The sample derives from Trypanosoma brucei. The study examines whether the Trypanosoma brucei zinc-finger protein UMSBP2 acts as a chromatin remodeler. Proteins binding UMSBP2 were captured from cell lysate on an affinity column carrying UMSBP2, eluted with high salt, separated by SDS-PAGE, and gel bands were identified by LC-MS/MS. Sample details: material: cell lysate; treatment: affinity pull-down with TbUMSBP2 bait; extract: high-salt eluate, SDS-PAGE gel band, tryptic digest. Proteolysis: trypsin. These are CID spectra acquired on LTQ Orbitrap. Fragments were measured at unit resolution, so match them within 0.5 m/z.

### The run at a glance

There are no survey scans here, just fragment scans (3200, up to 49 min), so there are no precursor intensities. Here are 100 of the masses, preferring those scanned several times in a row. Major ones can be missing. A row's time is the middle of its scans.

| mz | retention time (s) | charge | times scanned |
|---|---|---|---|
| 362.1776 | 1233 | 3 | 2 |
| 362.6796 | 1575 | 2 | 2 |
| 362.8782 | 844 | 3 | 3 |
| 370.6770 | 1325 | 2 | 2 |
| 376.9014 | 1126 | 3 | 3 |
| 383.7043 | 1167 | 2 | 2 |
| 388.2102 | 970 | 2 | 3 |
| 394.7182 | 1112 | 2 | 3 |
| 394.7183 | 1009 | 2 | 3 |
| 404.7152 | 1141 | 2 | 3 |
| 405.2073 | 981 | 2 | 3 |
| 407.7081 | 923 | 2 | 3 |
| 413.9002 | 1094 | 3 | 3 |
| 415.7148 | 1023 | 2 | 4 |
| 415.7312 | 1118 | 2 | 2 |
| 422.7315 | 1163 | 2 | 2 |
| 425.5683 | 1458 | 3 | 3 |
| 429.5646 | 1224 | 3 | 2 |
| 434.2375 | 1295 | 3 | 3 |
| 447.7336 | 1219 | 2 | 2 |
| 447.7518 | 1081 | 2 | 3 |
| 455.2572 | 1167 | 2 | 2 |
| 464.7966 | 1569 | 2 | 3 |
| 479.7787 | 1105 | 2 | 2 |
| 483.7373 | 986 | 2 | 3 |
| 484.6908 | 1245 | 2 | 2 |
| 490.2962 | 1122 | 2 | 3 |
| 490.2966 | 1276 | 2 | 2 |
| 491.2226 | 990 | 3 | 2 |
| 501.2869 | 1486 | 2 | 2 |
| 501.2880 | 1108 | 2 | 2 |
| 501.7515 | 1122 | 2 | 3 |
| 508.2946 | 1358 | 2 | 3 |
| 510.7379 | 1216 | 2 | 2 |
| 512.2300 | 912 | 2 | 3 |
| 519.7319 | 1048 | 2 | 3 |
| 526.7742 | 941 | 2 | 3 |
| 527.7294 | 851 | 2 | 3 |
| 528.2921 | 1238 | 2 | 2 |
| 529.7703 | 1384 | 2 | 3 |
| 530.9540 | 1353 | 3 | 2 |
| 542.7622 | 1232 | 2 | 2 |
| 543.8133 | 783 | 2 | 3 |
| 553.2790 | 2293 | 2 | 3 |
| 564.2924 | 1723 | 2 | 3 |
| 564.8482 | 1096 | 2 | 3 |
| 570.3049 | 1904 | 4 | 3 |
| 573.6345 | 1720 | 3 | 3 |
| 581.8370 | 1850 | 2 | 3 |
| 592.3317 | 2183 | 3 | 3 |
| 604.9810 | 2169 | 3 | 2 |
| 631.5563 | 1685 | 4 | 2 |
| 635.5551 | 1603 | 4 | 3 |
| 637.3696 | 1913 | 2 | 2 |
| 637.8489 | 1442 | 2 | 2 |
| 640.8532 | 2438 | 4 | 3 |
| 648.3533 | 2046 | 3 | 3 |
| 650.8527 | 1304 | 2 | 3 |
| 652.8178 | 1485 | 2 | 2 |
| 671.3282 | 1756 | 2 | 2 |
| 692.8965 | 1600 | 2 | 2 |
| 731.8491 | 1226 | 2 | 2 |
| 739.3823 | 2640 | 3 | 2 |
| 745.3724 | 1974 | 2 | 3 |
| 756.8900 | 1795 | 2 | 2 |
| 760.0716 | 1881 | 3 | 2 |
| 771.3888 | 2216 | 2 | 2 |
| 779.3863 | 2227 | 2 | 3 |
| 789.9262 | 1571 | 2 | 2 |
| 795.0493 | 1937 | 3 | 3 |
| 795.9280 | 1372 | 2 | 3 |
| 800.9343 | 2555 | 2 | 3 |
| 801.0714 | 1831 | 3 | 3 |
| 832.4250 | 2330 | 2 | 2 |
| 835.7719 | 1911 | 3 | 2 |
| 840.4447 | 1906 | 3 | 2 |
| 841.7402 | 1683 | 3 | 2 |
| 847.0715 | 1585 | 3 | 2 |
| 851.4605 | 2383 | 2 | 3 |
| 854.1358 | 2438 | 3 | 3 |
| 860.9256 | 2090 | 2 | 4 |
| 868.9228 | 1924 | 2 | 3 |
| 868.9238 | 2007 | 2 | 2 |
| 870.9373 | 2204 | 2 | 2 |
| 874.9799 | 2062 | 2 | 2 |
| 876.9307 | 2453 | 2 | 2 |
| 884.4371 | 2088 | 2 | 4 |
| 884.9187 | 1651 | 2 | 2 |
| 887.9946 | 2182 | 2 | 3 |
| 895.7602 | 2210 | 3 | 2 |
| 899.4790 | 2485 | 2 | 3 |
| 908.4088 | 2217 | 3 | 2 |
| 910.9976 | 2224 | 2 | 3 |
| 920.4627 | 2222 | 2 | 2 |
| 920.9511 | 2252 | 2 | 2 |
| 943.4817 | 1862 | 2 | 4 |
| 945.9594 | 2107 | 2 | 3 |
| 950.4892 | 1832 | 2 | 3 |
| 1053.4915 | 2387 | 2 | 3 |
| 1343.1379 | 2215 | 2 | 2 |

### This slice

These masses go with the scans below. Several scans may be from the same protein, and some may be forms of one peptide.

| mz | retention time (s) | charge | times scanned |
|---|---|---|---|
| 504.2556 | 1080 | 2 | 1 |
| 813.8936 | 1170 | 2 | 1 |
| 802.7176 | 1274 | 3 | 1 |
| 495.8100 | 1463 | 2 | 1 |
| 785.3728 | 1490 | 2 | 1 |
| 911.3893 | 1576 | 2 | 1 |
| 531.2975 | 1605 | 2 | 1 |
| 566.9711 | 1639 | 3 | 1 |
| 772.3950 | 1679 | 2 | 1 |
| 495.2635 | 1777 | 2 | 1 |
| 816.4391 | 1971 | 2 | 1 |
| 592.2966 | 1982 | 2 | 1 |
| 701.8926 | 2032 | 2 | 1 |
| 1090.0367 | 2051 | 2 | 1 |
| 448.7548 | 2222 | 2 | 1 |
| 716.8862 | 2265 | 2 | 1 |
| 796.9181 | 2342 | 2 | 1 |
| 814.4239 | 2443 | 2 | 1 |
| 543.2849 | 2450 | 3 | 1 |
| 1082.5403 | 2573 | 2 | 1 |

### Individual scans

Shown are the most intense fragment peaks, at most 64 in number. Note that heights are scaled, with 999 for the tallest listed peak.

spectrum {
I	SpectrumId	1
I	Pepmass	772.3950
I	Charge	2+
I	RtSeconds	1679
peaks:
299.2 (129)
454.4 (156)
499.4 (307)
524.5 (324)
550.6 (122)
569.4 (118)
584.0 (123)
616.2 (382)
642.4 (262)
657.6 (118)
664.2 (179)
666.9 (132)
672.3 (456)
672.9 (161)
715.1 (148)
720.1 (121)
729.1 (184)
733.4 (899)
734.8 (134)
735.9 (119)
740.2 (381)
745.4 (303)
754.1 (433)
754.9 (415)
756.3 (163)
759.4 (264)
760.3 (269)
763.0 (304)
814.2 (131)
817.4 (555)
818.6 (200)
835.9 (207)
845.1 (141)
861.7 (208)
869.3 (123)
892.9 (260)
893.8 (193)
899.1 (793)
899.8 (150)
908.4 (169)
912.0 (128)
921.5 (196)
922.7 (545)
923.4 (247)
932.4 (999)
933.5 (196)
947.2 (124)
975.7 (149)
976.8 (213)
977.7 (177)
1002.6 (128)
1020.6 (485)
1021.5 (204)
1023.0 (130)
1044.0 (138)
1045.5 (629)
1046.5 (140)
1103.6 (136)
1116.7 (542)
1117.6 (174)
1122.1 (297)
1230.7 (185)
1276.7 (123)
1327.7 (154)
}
Rank 1: AEINAIDGHVTFEK (confident)
Source protein: inorganic diphosphatase (Tb11.02.4910, Q384W5)
Ion assignments:
524.5	y4+
760.3	y6+
817.4	y7+
932.4	y8+
1045.5	y9+
1116.7	y10+
1230.7	y11+
616.2	y11++
672.3	y12++
499.4	b5+
921.5	b9+
1020.6	b10+
1002.6	b10-H2O+
1103.6	b11-H2O+
763.0	p-H2O++
818.6	y7+ iso1
933.5	y8+ iso1
1021.5	b10+ iso1
1046.5	y9+ iso1
1117.6	y10+ iso1

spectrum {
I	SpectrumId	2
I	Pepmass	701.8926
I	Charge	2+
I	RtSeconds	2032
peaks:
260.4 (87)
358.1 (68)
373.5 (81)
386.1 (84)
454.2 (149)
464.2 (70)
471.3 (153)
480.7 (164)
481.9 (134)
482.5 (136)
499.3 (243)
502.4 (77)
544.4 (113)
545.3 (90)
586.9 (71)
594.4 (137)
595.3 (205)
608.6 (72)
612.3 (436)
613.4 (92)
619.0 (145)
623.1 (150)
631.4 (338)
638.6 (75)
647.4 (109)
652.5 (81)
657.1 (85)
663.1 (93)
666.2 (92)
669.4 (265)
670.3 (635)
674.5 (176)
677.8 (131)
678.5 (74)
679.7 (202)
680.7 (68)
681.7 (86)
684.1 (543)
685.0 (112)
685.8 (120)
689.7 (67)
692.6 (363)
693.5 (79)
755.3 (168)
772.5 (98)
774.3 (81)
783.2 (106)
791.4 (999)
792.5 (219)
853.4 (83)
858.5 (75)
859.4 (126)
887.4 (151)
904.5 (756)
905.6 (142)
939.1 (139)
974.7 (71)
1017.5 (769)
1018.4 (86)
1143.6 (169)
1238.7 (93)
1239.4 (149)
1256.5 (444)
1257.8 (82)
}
Rank 1: SANILLC[+57.0215]SNGLIK (confident)
Source protein: non-specific serine/threonine protein kinase (Tb10.70.0970, Q38B11)
Ion assignments:
544.4	y5+
631.4	y6+
791.4	y7+
904.5	y8+
1017.5	y9+
623.1	y11++
386.1	b4+
499.3	b5+
612.3	b6+
772.5	b7+
859.4	b8+
1143.6	b11+
594.4	b6-H2O+
595.3	b6-NH3+
755.3	b7-NH3+
1238.7	b12-H2O+
358.1	a4+
471.3	a5+
692.6	p-H2O++
613.4	b6+ iso1
792.5	y7+ iso1
905.6	y8+ iso1
1018.4	y9+ iso1

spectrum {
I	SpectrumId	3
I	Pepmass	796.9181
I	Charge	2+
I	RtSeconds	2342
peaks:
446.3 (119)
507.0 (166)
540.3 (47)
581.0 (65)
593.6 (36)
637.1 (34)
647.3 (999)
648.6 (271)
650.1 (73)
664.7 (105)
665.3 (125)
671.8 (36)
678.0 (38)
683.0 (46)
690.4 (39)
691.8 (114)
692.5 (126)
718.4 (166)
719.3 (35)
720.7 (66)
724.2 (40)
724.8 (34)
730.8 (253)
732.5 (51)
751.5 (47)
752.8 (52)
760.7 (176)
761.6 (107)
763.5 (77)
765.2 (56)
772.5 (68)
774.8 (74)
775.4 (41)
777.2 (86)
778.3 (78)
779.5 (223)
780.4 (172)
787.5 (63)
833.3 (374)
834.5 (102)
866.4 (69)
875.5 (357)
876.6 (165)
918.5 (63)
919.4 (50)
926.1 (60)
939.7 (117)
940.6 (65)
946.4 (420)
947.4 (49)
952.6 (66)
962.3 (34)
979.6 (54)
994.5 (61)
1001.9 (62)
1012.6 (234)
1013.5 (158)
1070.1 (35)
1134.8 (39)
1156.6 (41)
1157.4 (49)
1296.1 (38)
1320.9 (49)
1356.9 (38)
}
Rank 1: [-17.0265]-QVSPWHDIPLYVR (confident)
Source protein: inorganic diphosphatase (Tb11.02.4910, Q384W5)
Ion assignments:
647.3	y5+
760.7	y6+
875.5	y7+
1012.6	y8+
507.0	y8++
648.6	y10++
691.8	y11++
718.4	b6+
833.3	b7+
946.4	b8+
1156.6	b10+
994.5	y8-H2O+
719.3	b6+ iso1
761.6	y6+ iso1
834.5	b7+ iso1
876.6	y7+ iso1
947.4	b8+ iso1
1013.5	y8+ iso1

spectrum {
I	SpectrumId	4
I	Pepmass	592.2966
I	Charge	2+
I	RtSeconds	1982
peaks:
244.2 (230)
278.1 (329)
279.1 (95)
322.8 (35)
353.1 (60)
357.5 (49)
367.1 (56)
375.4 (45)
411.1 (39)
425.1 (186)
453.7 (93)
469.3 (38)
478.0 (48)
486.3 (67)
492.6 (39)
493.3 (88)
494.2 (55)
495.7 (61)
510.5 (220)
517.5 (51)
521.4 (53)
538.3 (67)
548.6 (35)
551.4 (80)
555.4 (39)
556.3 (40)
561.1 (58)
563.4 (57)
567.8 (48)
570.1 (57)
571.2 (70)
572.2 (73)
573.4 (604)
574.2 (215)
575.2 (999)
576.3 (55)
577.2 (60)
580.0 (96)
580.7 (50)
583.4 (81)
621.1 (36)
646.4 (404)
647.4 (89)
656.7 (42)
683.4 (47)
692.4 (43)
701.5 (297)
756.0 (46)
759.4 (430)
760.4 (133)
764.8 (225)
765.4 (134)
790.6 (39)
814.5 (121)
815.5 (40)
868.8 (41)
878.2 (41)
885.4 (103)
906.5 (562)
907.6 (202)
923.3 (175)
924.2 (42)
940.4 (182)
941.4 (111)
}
Rank 1: YNFIC[+57.0215]EIPK (confident)
Source protein: inorganic diphosphatase (Tb11.02.4910, Q384W5)
Ion assignments:
244.2	y2+
486.3	y4+
646.4	y5+
759.4	y6+
906.5	y7+
453.7	y7++
278.1	b2+
425.1	b3+
538.3	b4+
940.4	b7+
469.3	y4-NH3+
923.3	b7-NH3+
583.4	p-H2O++
647.4	y5+ iso1
760.4	y6+ iso1
907.6	y7+ iso1
924.2	b7-NH3+ iso1
941.4	b7+ iso1

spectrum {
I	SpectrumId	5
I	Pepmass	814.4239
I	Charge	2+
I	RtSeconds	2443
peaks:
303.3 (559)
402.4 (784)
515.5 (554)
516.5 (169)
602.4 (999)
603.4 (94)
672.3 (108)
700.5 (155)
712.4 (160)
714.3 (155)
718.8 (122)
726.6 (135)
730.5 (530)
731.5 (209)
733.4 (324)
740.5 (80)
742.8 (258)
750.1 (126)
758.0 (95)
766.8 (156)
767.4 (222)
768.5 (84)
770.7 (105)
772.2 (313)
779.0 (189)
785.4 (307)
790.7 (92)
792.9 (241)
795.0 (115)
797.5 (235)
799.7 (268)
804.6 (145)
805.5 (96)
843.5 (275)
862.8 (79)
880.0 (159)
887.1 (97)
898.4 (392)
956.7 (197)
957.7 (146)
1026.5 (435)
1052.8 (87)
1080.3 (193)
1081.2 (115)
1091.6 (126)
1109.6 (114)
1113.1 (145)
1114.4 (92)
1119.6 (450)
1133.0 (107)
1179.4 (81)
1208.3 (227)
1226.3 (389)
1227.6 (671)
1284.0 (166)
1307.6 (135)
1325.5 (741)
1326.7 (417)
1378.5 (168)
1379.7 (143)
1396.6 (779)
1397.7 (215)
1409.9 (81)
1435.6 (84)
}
Rank 1: SEEYYLLQSLVAGR (confident)
Source protein: C3H1-type domain-containing protein (Tb11.46.0009, Q386W1)
Ion assignments:
303.3	y3+
402.4	y4+
515.5	y5+
602.4	y6+
730.5	y7+
843.5	y8+
956.7	y9+
1119.6	y10+
672.3	b5+
785.4	b6+
898.4	b7+
1026.5	b8+
1325.5	b11+
1396.6	b12+
712.4	y7-H2O+
767.4	b6-H2O+
1307.6	b11-H2O+
1435.6	b13-H2O+
516.5	y5+ iso1
603.4	y6+ iso1
731.5	y7+ iso1
768.5	b6-H2O+ iso1
957.7	y9+ iso1
1326.7	b11+ iso1
1397.7	b12+ iso1

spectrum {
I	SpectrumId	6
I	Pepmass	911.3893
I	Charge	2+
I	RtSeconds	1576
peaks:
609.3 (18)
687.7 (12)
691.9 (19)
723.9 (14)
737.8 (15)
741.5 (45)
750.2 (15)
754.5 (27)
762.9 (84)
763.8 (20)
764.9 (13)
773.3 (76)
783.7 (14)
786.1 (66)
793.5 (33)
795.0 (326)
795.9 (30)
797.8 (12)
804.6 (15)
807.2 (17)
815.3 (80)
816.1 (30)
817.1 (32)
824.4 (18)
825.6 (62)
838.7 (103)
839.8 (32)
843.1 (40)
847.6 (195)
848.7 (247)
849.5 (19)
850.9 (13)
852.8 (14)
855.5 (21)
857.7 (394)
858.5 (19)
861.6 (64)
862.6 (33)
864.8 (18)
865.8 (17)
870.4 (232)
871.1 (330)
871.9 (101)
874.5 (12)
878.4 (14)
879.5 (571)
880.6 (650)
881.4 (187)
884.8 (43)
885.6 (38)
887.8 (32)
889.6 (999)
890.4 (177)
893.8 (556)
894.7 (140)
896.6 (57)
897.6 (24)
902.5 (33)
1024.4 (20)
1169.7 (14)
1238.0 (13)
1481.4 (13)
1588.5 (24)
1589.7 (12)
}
Rank 1: not identified

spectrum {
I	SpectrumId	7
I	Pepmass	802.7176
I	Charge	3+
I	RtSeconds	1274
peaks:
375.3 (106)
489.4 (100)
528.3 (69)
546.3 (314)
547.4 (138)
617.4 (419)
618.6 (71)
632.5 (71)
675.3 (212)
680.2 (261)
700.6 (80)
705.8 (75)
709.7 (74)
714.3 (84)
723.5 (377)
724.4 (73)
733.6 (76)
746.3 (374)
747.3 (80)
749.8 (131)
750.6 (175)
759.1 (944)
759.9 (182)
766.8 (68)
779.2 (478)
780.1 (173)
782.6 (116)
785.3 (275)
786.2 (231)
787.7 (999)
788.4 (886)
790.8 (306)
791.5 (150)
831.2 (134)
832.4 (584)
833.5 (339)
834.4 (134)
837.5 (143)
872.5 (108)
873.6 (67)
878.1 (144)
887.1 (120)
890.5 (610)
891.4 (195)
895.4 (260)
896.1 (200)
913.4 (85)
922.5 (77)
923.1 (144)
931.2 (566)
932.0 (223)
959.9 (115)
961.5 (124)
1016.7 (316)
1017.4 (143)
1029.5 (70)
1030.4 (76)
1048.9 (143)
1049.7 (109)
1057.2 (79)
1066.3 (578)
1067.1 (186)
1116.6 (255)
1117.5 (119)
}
Rank 1: AEAPQHVVPEGDQSAGSEAGNVTR (confident)
Source protein: Uncharacterized protein (Tb07.27M11.630, Q57WR4)
Ion assignments:
375.3	y3+
489.4	y4+
546.3	y5+
617.4	y6+
746.3	y7+
890.5	y9+
961.5	y10+
837.5	y17++
887.1	y18++
832.4	b8+
723.5	b14++
759.1	b15++
831.2	b17++
895.4	b18++
931.2	b19++
1016.7	b21++
1066.3	b22++
1116.6	b23++
528.3	y5-H2O+
878.1	y18-H2O++
714.3	b14-H2O++
1057.2	b22-H2O++
680.2	b13++ or y20+++
787.7	b16++ or y16++
547.4	y5+ iso1
618.6	y6+ iso1
747.3	y7+ iso1
891.4	y9+ iso1

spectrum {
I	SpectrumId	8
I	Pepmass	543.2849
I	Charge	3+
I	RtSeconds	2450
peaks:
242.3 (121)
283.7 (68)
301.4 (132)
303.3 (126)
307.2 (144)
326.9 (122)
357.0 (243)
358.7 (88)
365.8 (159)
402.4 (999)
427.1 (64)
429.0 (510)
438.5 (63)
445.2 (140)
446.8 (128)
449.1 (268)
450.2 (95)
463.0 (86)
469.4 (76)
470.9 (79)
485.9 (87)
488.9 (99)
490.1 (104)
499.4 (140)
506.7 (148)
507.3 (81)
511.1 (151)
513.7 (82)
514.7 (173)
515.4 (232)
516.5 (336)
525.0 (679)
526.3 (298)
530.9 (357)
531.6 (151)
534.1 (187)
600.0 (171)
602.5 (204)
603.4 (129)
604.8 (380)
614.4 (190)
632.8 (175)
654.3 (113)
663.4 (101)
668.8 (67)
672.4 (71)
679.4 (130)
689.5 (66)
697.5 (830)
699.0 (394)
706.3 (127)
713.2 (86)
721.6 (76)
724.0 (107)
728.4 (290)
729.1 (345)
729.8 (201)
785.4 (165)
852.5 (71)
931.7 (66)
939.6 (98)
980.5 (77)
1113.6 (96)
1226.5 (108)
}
Same neutral mass as scan 5, in a different charge state and at about the same time. Recurring here: that scan's b5+, b6+, y3+, y4+, y5+ and y6+.
Rank 1: SEEYYLLQSLVAGR (confident)
Source protein: C3H1-type domain-containing protein (Tb11.46.0009, Q386W1)
Ion assignments:
303.3	y3+
402.4	y4+
515.4	y5+
602.5	y6+
365.8	y7++
706.3	y12++
672.4	b5+
785.4	b6+
513.7	b8++
1113.6	b9+
1226.5	b10+
663.4	b11++
699.0	b12++
357.0	y7-H2O++
697.5	y12-H2O++
604.8	b10-H2O++
654.3	b5-H2O+ or b11-H2O++

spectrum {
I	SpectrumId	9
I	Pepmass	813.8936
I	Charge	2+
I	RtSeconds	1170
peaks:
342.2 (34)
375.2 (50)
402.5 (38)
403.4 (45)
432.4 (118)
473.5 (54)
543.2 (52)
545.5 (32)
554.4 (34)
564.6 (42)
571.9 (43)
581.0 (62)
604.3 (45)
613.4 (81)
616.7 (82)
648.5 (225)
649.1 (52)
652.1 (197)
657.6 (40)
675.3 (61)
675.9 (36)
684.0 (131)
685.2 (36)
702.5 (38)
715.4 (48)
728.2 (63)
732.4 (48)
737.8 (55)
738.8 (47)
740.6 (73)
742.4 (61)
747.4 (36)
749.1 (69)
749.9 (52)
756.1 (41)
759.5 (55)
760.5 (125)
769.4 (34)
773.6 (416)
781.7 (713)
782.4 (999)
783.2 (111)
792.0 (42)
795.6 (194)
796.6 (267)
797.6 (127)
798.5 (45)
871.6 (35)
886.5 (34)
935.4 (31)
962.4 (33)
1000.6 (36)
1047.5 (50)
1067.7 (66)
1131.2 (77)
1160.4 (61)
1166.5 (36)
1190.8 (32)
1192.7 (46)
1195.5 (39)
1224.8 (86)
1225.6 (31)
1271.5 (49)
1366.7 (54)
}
Rank 1: FLAAC[+57.0215]NM[+15.9949]KNEGTVR (fairly confident)
Source protein: C3H1-type domain-containing protein (Tb11.46.0009, Q386W1)
Ion assignments:
432.4	y4+
402.5	y7++
1224.8	y10+
648.5	y11++
1366.7	y12+
684.0	y12++
740.6	y13++
403.4	b4+
1195.5	b10+
1047.5	y9-NH3+
935.4	b8-NH3+
796.6	a7+
1225.6	y10+ iso1

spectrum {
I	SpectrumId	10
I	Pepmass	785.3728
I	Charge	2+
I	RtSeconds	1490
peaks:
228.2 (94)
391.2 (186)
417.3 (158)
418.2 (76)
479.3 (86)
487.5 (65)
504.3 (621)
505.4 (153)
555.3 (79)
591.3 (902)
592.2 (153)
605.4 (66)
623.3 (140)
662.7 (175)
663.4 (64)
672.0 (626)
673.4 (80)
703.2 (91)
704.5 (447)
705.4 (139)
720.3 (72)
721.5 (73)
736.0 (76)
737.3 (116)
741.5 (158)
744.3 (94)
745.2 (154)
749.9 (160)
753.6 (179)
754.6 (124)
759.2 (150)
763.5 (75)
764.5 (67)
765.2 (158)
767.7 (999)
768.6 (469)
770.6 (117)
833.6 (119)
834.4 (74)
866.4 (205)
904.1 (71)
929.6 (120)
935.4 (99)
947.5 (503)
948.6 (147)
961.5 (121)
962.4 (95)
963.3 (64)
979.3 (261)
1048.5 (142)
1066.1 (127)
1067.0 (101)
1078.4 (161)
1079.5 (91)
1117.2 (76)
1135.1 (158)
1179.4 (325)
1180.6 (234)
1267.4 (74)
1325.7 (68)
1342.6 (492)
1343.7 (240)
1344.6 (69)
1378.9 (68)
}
Rank 1: VQYTMNELSSNQR (confident)
Source protein: C3H1-type domain-containing protein (Tb11.46.0009, Q386W1)
Ion assignments:
417.3	y3+
504.3	y4+
591.3	y5+
704.5	y6+
833.6	y7+
947.5	y8+
1078.4	y9+
1179.4	y10+
1342.6	y11+
672.0	y11++
736.0	y12++
228.2	b2+
391.2	b3+
623.3	b5+
737.3	b6+
866.4	b7+
979.3	b8+
1325.7	y11-NH3+
605.4	b5-H2O+
720.3	b6-NH3+
961.5	b8-H2O+
1048.5	b9-H2O+
505.4	y4+ iso1
592.2	y5+ iso1
705.4	y6+ iso1
834.4	y7+ iso1
948.6	y8+ iso1
1079.5	y9+ iso1
1180.6	y10+ iso1
1343.7	y11+ iso1

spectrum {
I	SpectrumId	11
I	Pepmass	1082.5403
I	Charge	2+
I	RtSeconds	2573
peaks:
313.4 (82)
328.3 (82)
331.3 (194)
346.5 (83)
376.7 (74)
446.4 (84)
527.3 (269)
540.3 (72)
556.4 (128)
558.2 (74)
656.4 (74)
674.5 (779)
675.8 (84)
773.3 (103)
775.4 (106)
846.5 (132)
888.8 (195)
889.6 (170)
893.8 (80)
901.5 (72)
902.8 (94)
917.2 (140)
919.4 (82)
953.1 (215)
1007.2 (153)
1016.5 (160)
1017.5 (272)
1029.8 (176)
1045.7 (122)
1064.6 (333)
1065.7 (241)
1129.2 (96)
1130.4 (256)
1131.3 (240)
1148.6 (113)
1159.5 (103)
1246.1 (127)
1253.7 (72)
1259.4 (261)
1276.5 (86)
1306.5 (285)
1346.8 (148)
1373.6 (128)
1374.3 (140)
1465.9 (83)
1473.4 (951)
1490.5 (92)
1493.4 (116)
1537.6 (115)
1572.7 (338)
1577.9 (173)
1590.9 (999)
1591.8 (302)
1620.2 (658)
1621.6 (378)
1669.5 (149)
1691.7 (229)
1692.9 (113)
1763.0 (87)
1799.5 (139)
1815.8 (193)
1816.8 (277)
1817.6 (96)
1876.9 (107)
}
Rank 1: QC[+57.0215]IATPFTDLEDVFPVPSK (confident)
Source protein: non-specific serine/threonine protein kinase (Tb10.70.0970, Q38B11)
Ion assignments:
331.3	y3+
527.3	y5+
674.5	y6+
773.3	y7+
888.8	y8+
1017.5	y9+
1346.8	y12+
1590.9	y14+
1691.7	y15+
846.5	y15++
1763.0	y16+
919.4	b8+
1276.5	b11+
1490.5	b13+
656.4	y6-H2O+
556.4	b5-H2O+
901.5	b8-H2O+
1016.5	b9-H2O+
1373.6	b12-H2O+
1815.8	b16-H2O+
1816.8	b16-NH3+
1130.4	y10+ or b10-NH3+
1591.8	y14+ iso1
1692.9	y15+ iso1

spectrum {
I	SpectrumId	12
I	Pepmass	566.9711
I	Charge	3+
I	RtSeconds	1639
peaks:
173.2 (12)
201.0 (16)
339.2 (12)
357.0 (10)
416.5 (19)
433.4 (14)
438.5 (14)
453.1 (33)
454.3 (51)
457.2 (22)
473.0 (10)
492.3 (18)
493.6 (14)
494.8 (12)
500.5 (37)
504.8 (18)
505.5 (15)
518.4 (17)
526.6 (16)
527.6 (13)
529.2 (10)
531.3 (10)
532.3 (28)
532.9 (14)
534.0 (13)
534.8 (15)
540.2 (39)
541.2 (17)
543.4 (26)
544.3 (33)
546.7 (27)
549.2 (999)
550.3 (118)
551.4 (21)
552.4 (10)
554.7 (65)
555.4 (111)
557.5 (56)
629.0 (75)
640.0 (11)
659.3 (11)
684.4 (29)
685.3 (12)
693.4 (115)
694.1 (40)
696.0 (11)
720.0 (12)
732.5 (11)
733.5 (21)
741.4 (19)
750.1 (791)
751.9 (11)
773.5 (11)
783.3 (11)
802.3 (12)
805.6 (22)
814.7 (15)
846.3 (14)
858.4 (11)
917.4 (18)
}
Rank 1: AELENGEDLSVGKLPK (confident)
Source protein: non-specific serine/threonine protein kinase (Tb10.70.0970, Q38B11)
Ion assignments:
629.0	y12++
693.4	y13++
750.1	y14++
500.5	y14+++
557.5	b5+
684.4	y13-H2O++
805.6	y15-H2O++
540.2	b5-NH3+
541.2	b5-NH3+ iso1

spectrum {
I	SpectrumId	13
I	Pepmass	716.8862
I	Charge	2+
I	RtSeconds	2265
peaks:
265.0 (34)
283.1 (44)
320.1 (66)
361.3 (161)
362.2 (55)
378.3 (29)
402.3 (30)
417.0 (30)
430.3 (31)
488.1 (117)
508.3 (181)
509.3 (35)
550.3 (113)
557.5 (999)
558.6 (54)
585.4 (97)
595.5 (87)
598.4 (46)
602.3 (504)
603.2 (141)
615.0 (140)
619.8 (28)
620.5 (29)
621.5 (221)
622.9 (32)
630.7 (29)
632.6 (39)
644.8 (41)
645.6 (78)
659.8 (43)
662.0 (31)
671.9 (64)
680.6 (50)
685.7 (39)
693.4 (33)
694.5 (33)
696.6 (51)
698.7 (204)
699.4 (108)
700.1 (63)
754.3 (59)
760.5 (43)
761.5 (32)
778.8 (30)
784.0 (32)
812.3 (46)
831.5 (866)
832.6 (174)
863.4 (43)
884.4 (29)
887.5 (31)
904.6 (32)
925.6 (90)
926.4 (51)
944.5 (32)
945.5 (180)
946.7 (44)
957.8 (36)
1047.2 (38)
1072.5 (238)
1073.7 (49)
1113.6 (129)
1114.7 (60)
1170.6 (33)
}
Rank 1: not identified

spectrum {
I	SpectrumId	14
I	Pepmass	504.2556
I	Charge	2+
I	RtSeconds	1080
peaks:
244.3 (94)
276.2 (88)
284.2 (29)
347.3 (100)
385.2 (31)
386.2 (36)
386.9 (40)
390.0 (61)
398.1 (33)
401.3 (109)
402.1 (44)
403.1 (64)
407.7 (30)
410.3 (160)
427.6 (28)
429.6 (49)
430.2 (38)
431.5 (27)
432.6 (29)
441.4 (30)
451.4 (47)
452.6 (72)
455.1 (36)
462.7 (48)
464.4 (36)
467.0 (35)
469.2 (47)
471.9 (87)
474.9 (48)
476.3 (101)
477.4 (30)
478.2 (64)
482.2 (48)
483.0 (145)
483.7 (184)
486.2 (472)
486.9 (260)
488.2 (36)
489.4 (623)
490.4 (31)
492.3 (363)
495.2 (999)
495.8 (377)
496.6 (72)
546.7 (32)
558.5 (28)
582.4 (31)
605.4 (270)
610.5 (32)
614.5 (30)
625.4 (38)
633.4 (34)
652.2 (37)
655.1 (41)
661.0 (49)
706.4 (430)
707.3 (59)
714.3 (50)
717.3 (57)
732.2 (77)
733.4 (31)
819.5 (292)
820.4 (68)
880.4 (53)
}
Rank 1: STLTEEATR (confident)
Source protein: Uncharacterized protein (Tb07.27M11.630, Q57WR4)
Ion assignments:
276.2	y2+
347.3	y3+
476.3	y4+
605.4	y5+
706.4	y6+
819.5	y7+
410.3	y7++
401.3	y7-H2O++
284.2	b3-H2O+
385.2	b4-H2O+
714.3	b7-H2O+
495.2	p-H2O++
477.4	y4+ iso1
707.3	y6+ iso1
820.4	y7+ iso1

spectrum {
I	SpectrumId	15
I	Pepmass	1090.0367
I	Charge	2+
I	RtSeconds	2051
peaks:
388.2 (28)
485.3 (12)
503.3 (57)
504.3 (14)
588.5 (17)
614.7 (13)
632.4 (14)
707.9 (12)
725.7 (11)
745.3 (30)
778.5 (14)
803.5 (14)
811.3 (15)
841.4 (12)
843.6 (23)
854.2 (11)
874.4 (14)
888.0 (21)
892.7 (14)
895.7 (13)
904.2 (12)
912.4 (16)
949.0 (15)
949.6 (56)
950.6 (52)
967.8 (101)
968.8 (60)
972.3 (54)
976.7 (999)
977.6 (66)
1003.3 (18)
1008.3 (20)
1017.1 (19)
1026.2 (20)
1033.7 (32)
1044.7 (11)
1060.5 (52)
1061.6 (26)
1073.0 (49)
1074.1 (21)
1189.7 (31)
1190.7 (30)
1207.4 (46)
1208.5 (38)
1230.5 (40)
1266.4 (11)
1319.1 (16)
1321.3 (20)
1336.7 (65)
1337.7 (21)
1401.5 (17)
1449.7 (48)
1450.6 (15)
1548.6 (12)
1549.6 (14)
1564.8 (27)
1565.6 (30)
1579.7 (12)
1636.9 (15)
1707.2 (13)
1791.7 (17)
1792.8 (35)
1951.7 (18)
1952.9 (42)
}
Rank 1: NIPFEELEEEGNFKDAAVK (confident)
Source protein: C3H1-type domain-containing protein (Tb11.46.0009, Q386W1)
Ion assignments:
388.2	y4+
503.3	y5+
949.6	y9+
1336.7	y12+
1449.7	y13+
976.7	y17++
843.6	b7+
1230.5	b10+
1548.6	b13+
1060.5	y10-H2O+
1189.7	y11-H2O+
967.8	b17++ or y17-H2O++
504.3	y5+ iso1
1061.6	y10-H2O+ iso1
1337.7	y12+ iso1
1450.6	y13+ iso1
1549.6	b13+ iso1

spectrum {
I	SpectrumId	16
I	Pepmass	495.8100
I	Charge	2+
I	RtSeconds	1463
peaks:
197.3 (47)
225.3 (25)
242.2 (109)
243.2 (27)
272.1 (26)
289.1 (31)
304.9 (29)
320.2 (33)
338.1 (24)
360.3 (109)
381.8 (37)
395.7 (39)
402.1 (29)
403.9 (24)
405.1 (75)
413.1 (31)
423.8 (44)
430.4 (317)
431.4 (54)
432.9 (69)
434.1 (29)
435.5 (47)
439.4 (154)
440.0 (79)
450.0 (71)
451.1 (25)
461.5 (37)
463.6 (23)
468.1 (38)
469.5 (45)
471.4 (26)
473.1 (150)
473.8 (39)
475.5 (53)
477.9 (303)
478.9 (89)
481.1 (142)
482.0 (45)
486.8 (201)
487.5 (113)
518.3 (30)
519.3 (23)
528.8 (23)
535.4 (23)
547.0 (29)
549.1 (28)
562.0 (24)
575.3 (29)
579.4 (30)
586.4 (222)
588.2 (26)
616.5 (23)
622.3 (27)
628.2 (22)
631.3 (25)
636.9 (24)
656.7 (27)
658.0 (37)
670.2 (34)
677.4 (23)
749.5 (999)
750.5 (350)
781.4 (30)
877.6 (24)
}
Rank 1: IKYLLANR (confident)
Source protein: C3H1-type domain-containing protein (Tb11.46.0009, Q386W1)
Ion assignments:
289.1	y2+
360.3	y3+
473.1	y4+
586.4	y5+
749.5	y6+
877.6	y7+
439.4	y7++
242.2	b2+
518.3	b4+
631.3	b5+
225.3	b2-NH3+
486.8	p-H2O++
750.5	y6+ iso1

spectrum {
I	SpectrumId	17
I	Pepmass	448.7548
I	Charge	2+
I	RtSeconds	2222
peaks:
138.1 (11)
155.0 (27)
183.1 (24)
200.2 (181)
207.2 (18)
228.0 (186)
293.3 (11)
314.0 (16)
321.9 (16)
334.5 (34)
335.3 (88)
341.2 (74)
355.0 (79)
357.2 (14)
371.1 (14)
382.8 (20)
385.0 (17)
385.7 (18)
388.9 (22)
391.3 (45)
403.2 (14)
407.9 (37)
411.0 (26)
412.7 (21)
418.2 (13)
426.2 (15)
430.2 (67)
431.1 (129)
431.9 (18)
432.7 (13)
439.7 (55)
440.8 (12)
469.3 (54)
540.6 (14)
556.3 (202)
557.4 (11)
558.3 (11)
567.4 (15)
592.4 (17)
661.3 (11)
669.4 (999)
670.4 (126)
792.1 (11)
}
Rank 1: NIISFFR (fairly confident)
Source protein: C3H1-type domain-containing protein (Tb11.46.0009, Q386W1)
Ion assignments:
469.3	y3+
556.3	y4+
669.4	y5+
335.3	y5++
228.0	b2+
341.2	b3+
200.2	a2+
439.7	p-H2O++
670.4	y5+ iso1

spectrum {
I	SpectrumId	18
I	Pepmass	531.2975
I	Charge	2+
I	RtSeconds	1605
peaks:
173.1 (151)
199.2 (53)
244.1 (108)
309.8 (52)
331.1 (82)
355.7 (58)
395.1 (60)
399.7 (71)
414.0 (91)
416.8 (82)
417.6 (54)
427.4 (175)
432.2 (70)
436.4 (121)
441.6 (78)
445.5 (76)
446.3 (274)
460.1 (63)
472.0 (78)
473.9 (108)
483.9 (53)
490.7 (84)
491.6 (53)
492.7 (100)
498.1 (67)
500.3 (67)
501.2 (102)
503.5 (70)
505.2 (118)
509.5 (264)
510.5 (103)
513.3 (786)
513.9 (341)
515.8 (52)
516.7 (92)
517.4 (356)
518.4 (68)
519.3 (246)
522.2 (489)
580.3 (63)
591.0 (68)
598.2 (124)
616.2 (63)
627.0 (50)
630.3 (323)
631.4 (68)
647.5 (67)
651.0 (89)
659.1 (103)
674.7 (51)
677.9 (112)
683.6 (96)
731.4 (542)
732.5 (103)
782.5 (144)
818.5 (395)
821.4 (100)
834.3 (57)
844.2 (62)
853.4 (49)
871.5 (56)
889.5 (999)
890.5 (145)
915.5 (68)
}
Rank 1: TAASTLADIAK (confident)
Source protein: Sperm-associated antigen 6 (TB927.1.2670, Q4GYV5)
Ion assignments:
446.3	y4+
517.4	y5+
630.3	y6+
818.5	y8+
889.5	y9+
173.1	b2+
244.1	b3+
432.2	b5+
616.2	b7+
915.5	b10+
500.3	y5-NH3+
871.5	y9-H2O+
436.4	y9-H2O++
331.1	b4+ or y3+
731.4	y7+ or b8+
522.2	p-H2O++
518.4	y5+ iso1
631.4	y6+ iso1
890.5	y9+ iso1

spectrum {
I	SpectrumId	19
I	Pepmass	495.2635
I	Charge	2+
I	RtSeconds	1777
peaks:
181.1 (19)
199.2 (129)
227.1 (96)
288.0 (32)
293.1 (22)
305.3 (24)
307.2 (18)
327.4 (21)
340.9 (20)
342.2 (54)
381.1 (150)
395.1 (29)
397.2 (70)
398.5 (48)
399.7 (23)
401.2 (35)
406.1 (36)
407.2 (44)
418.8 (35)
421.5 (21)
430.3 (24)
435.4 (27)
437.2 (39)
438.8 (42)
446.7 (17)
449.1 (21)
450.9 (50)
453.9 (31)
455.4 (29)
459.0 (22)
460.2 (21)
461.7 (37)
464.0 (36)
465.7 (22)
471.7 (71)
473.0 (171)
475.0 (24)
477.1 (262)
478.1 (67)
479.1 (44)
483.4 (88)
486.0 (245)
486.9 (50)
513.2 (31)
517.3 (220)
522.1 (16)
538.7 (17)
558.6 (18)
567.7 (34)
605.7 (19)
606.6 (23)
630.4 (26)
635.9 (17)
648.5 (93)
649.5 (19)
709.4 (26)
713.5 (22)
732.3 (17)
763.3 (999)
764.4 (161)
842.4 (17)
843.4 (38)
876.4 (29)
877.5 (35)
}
Rank 1: LLDMPIC[+57.0215]K (confident)
Source protein: non-specific serine/threonine protein kinase (Tb10.70.0970, Q38B11)
Ion assignments:
517.3	y4+
648.5	y5+
763.3	y6+
876.4	y7+
227.1	b2+
342.2	b3+
843.4	b7+
199.2	a2+
649.5	y5+ iso1
764.4	y6+ iso1

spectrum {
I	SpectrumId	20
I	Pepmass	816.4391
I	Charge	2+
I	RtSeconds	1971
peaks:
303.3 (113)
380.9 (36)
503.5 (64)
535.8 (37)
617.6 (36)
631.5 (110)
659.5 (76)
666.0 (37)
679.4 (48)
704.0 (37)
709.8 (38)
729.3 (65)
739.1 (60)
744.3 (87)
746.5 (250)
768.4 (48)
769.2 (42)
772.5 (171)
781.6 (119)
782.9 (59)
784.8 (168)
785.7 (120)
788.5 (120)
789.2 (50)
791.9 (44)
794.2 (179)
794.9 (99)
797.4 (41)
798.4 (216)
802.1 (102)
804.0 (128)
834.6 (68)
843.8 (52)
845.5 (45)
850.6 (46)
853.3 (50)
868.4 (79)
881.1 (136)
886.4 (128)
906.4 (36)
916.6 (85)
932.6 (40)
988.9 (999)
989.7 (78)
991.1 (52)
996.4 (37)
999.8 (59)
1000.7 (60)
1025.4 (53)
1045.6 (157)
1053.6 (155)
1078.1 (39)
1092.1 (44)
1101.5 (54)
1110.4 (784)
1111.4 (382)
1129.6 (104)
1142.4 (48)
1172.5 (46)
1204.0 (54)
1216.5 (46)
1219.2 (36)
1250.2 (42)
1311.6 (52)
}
Rank 1: ATITSLEAVDQSLQR (fairly confident)
Source protein: 2,3-bisphosphoglycerate-independent phosphoglycerate mutase (PGAM, Q38AH1)
Ion assignments:
303.3	y2+
503.5	y4+
631.5	y5+
746.5	y6+
845.5	y7+
916.6	y8+
1045.6	y9+
886.4	b9+
1129.6	b11+
1216.5	b12+

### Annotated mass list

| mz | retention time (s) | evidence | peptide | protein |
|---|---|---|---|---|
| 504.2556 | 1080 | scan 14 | STLTEEATR | Tb07.27M11.630 |
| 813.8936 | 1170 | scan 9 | FLAAC[+57.0215]NM[+15.9949]KNEGTVR | C3H1-type domain-containing protein (Q386W1) |
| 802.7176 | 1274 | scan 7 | AEAPQHVVPEGDQSAGSEAGNVTR | Tb07.27M11.630 |
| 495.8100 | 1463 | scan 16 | IKYLLANR | C3H1-type domain-containing protein (Q386W1) |
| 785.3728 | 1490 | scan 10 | VQYTMNELSSNQR | C3H1-type domain-containing protein (Q386W1) |
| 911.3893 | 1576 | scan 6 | unknown | - |
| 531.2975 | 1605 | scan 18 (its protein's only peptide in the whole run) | TAASTLADIAK | Sperm-associated antigen 6 (Q4GYV5) (rests on one peptide) |
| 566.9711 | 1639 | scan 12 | AELENGEDLSVGKLPK | non-specific serine/threonine protein kinase (Q38B11) |
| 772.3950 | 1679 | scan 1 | AEINAIDGHVTFEK | inorganic diphosphatase (Q384W5) |
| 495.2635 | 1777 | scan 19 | LLDMPIC[+57.0215]K | non-specific serine/threonine protein kinase (Q38B11) |
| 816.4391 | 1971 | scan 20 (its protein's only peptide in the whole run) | ATITSLEAVDQSLQR | PGAM (rests on one peptide) |
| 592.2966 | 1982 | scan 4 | YNFIC[+57.0215]EIPK | inorganic diphosphatase (Q384W5) |
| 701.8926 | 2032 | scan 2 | SANILLC[+57.0215]SNGLIK | non-specific serine/threonine protein kinase (Q38B11) |
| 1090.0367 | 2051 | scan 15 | NIPFEELEEEGNFKDAAVK | C3H1-type domain-containing protein (Q386W1) |
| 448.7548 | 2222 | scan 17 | NIISFFR | C3H1-type domain-containing protein (Q386W1) |
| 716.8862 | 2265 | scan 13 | unknown | - |
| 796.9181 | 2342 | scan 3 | [-17.0265]-QVSPWHDIPLYVR | inorganic diphosphatase (Q384W5) |
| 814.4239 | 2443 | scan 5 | SEEYYLLQSLVAGR | C3H1-type domain-containing protein (Q386W1) |
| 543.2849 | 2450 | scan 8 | SEEYYLLQSLVAGR | C3H1-type domain-containing protein (Q386W1) |
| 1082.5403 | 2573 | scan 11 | QC[+57.0215]IATPFTDLEDVFPVPSK | non-specific serine/threonine protein kinase (Q38B11) |

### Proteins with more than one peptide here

- Scans 1, 3 and 4: 3 peptides of inorganic diphosphatase (Tb11.02.4910, Q384W5). These scans cover residues 122-135, 197-209 and 224-232 of its 414 residues.
- Scans 2, 11, 12 and 19: 4 peptides of non-specific serine/threonine protein kinase (Tb10.70.0970, Q38B11). These scans cover residues 170-182, 293-300, 396-411 and 429-447 of its 490 residues.
- Scans 5, 8, 9, 10, 15, 16 and 17: 6 peptides of C3H1-type domain-containing protein (Tb11.46.0009, Q386W1). These scans cover residues 190-197, 260-272, 276-289, 298-304, 431-444 and 469-487 of its 517 residues.
- Scans 7 and 14: 2 peptides of Uncharacterized protein (Tb07.27M11.630, Q57WR4). These scans cover residues 7-30 and 137-145 of its 366 residues.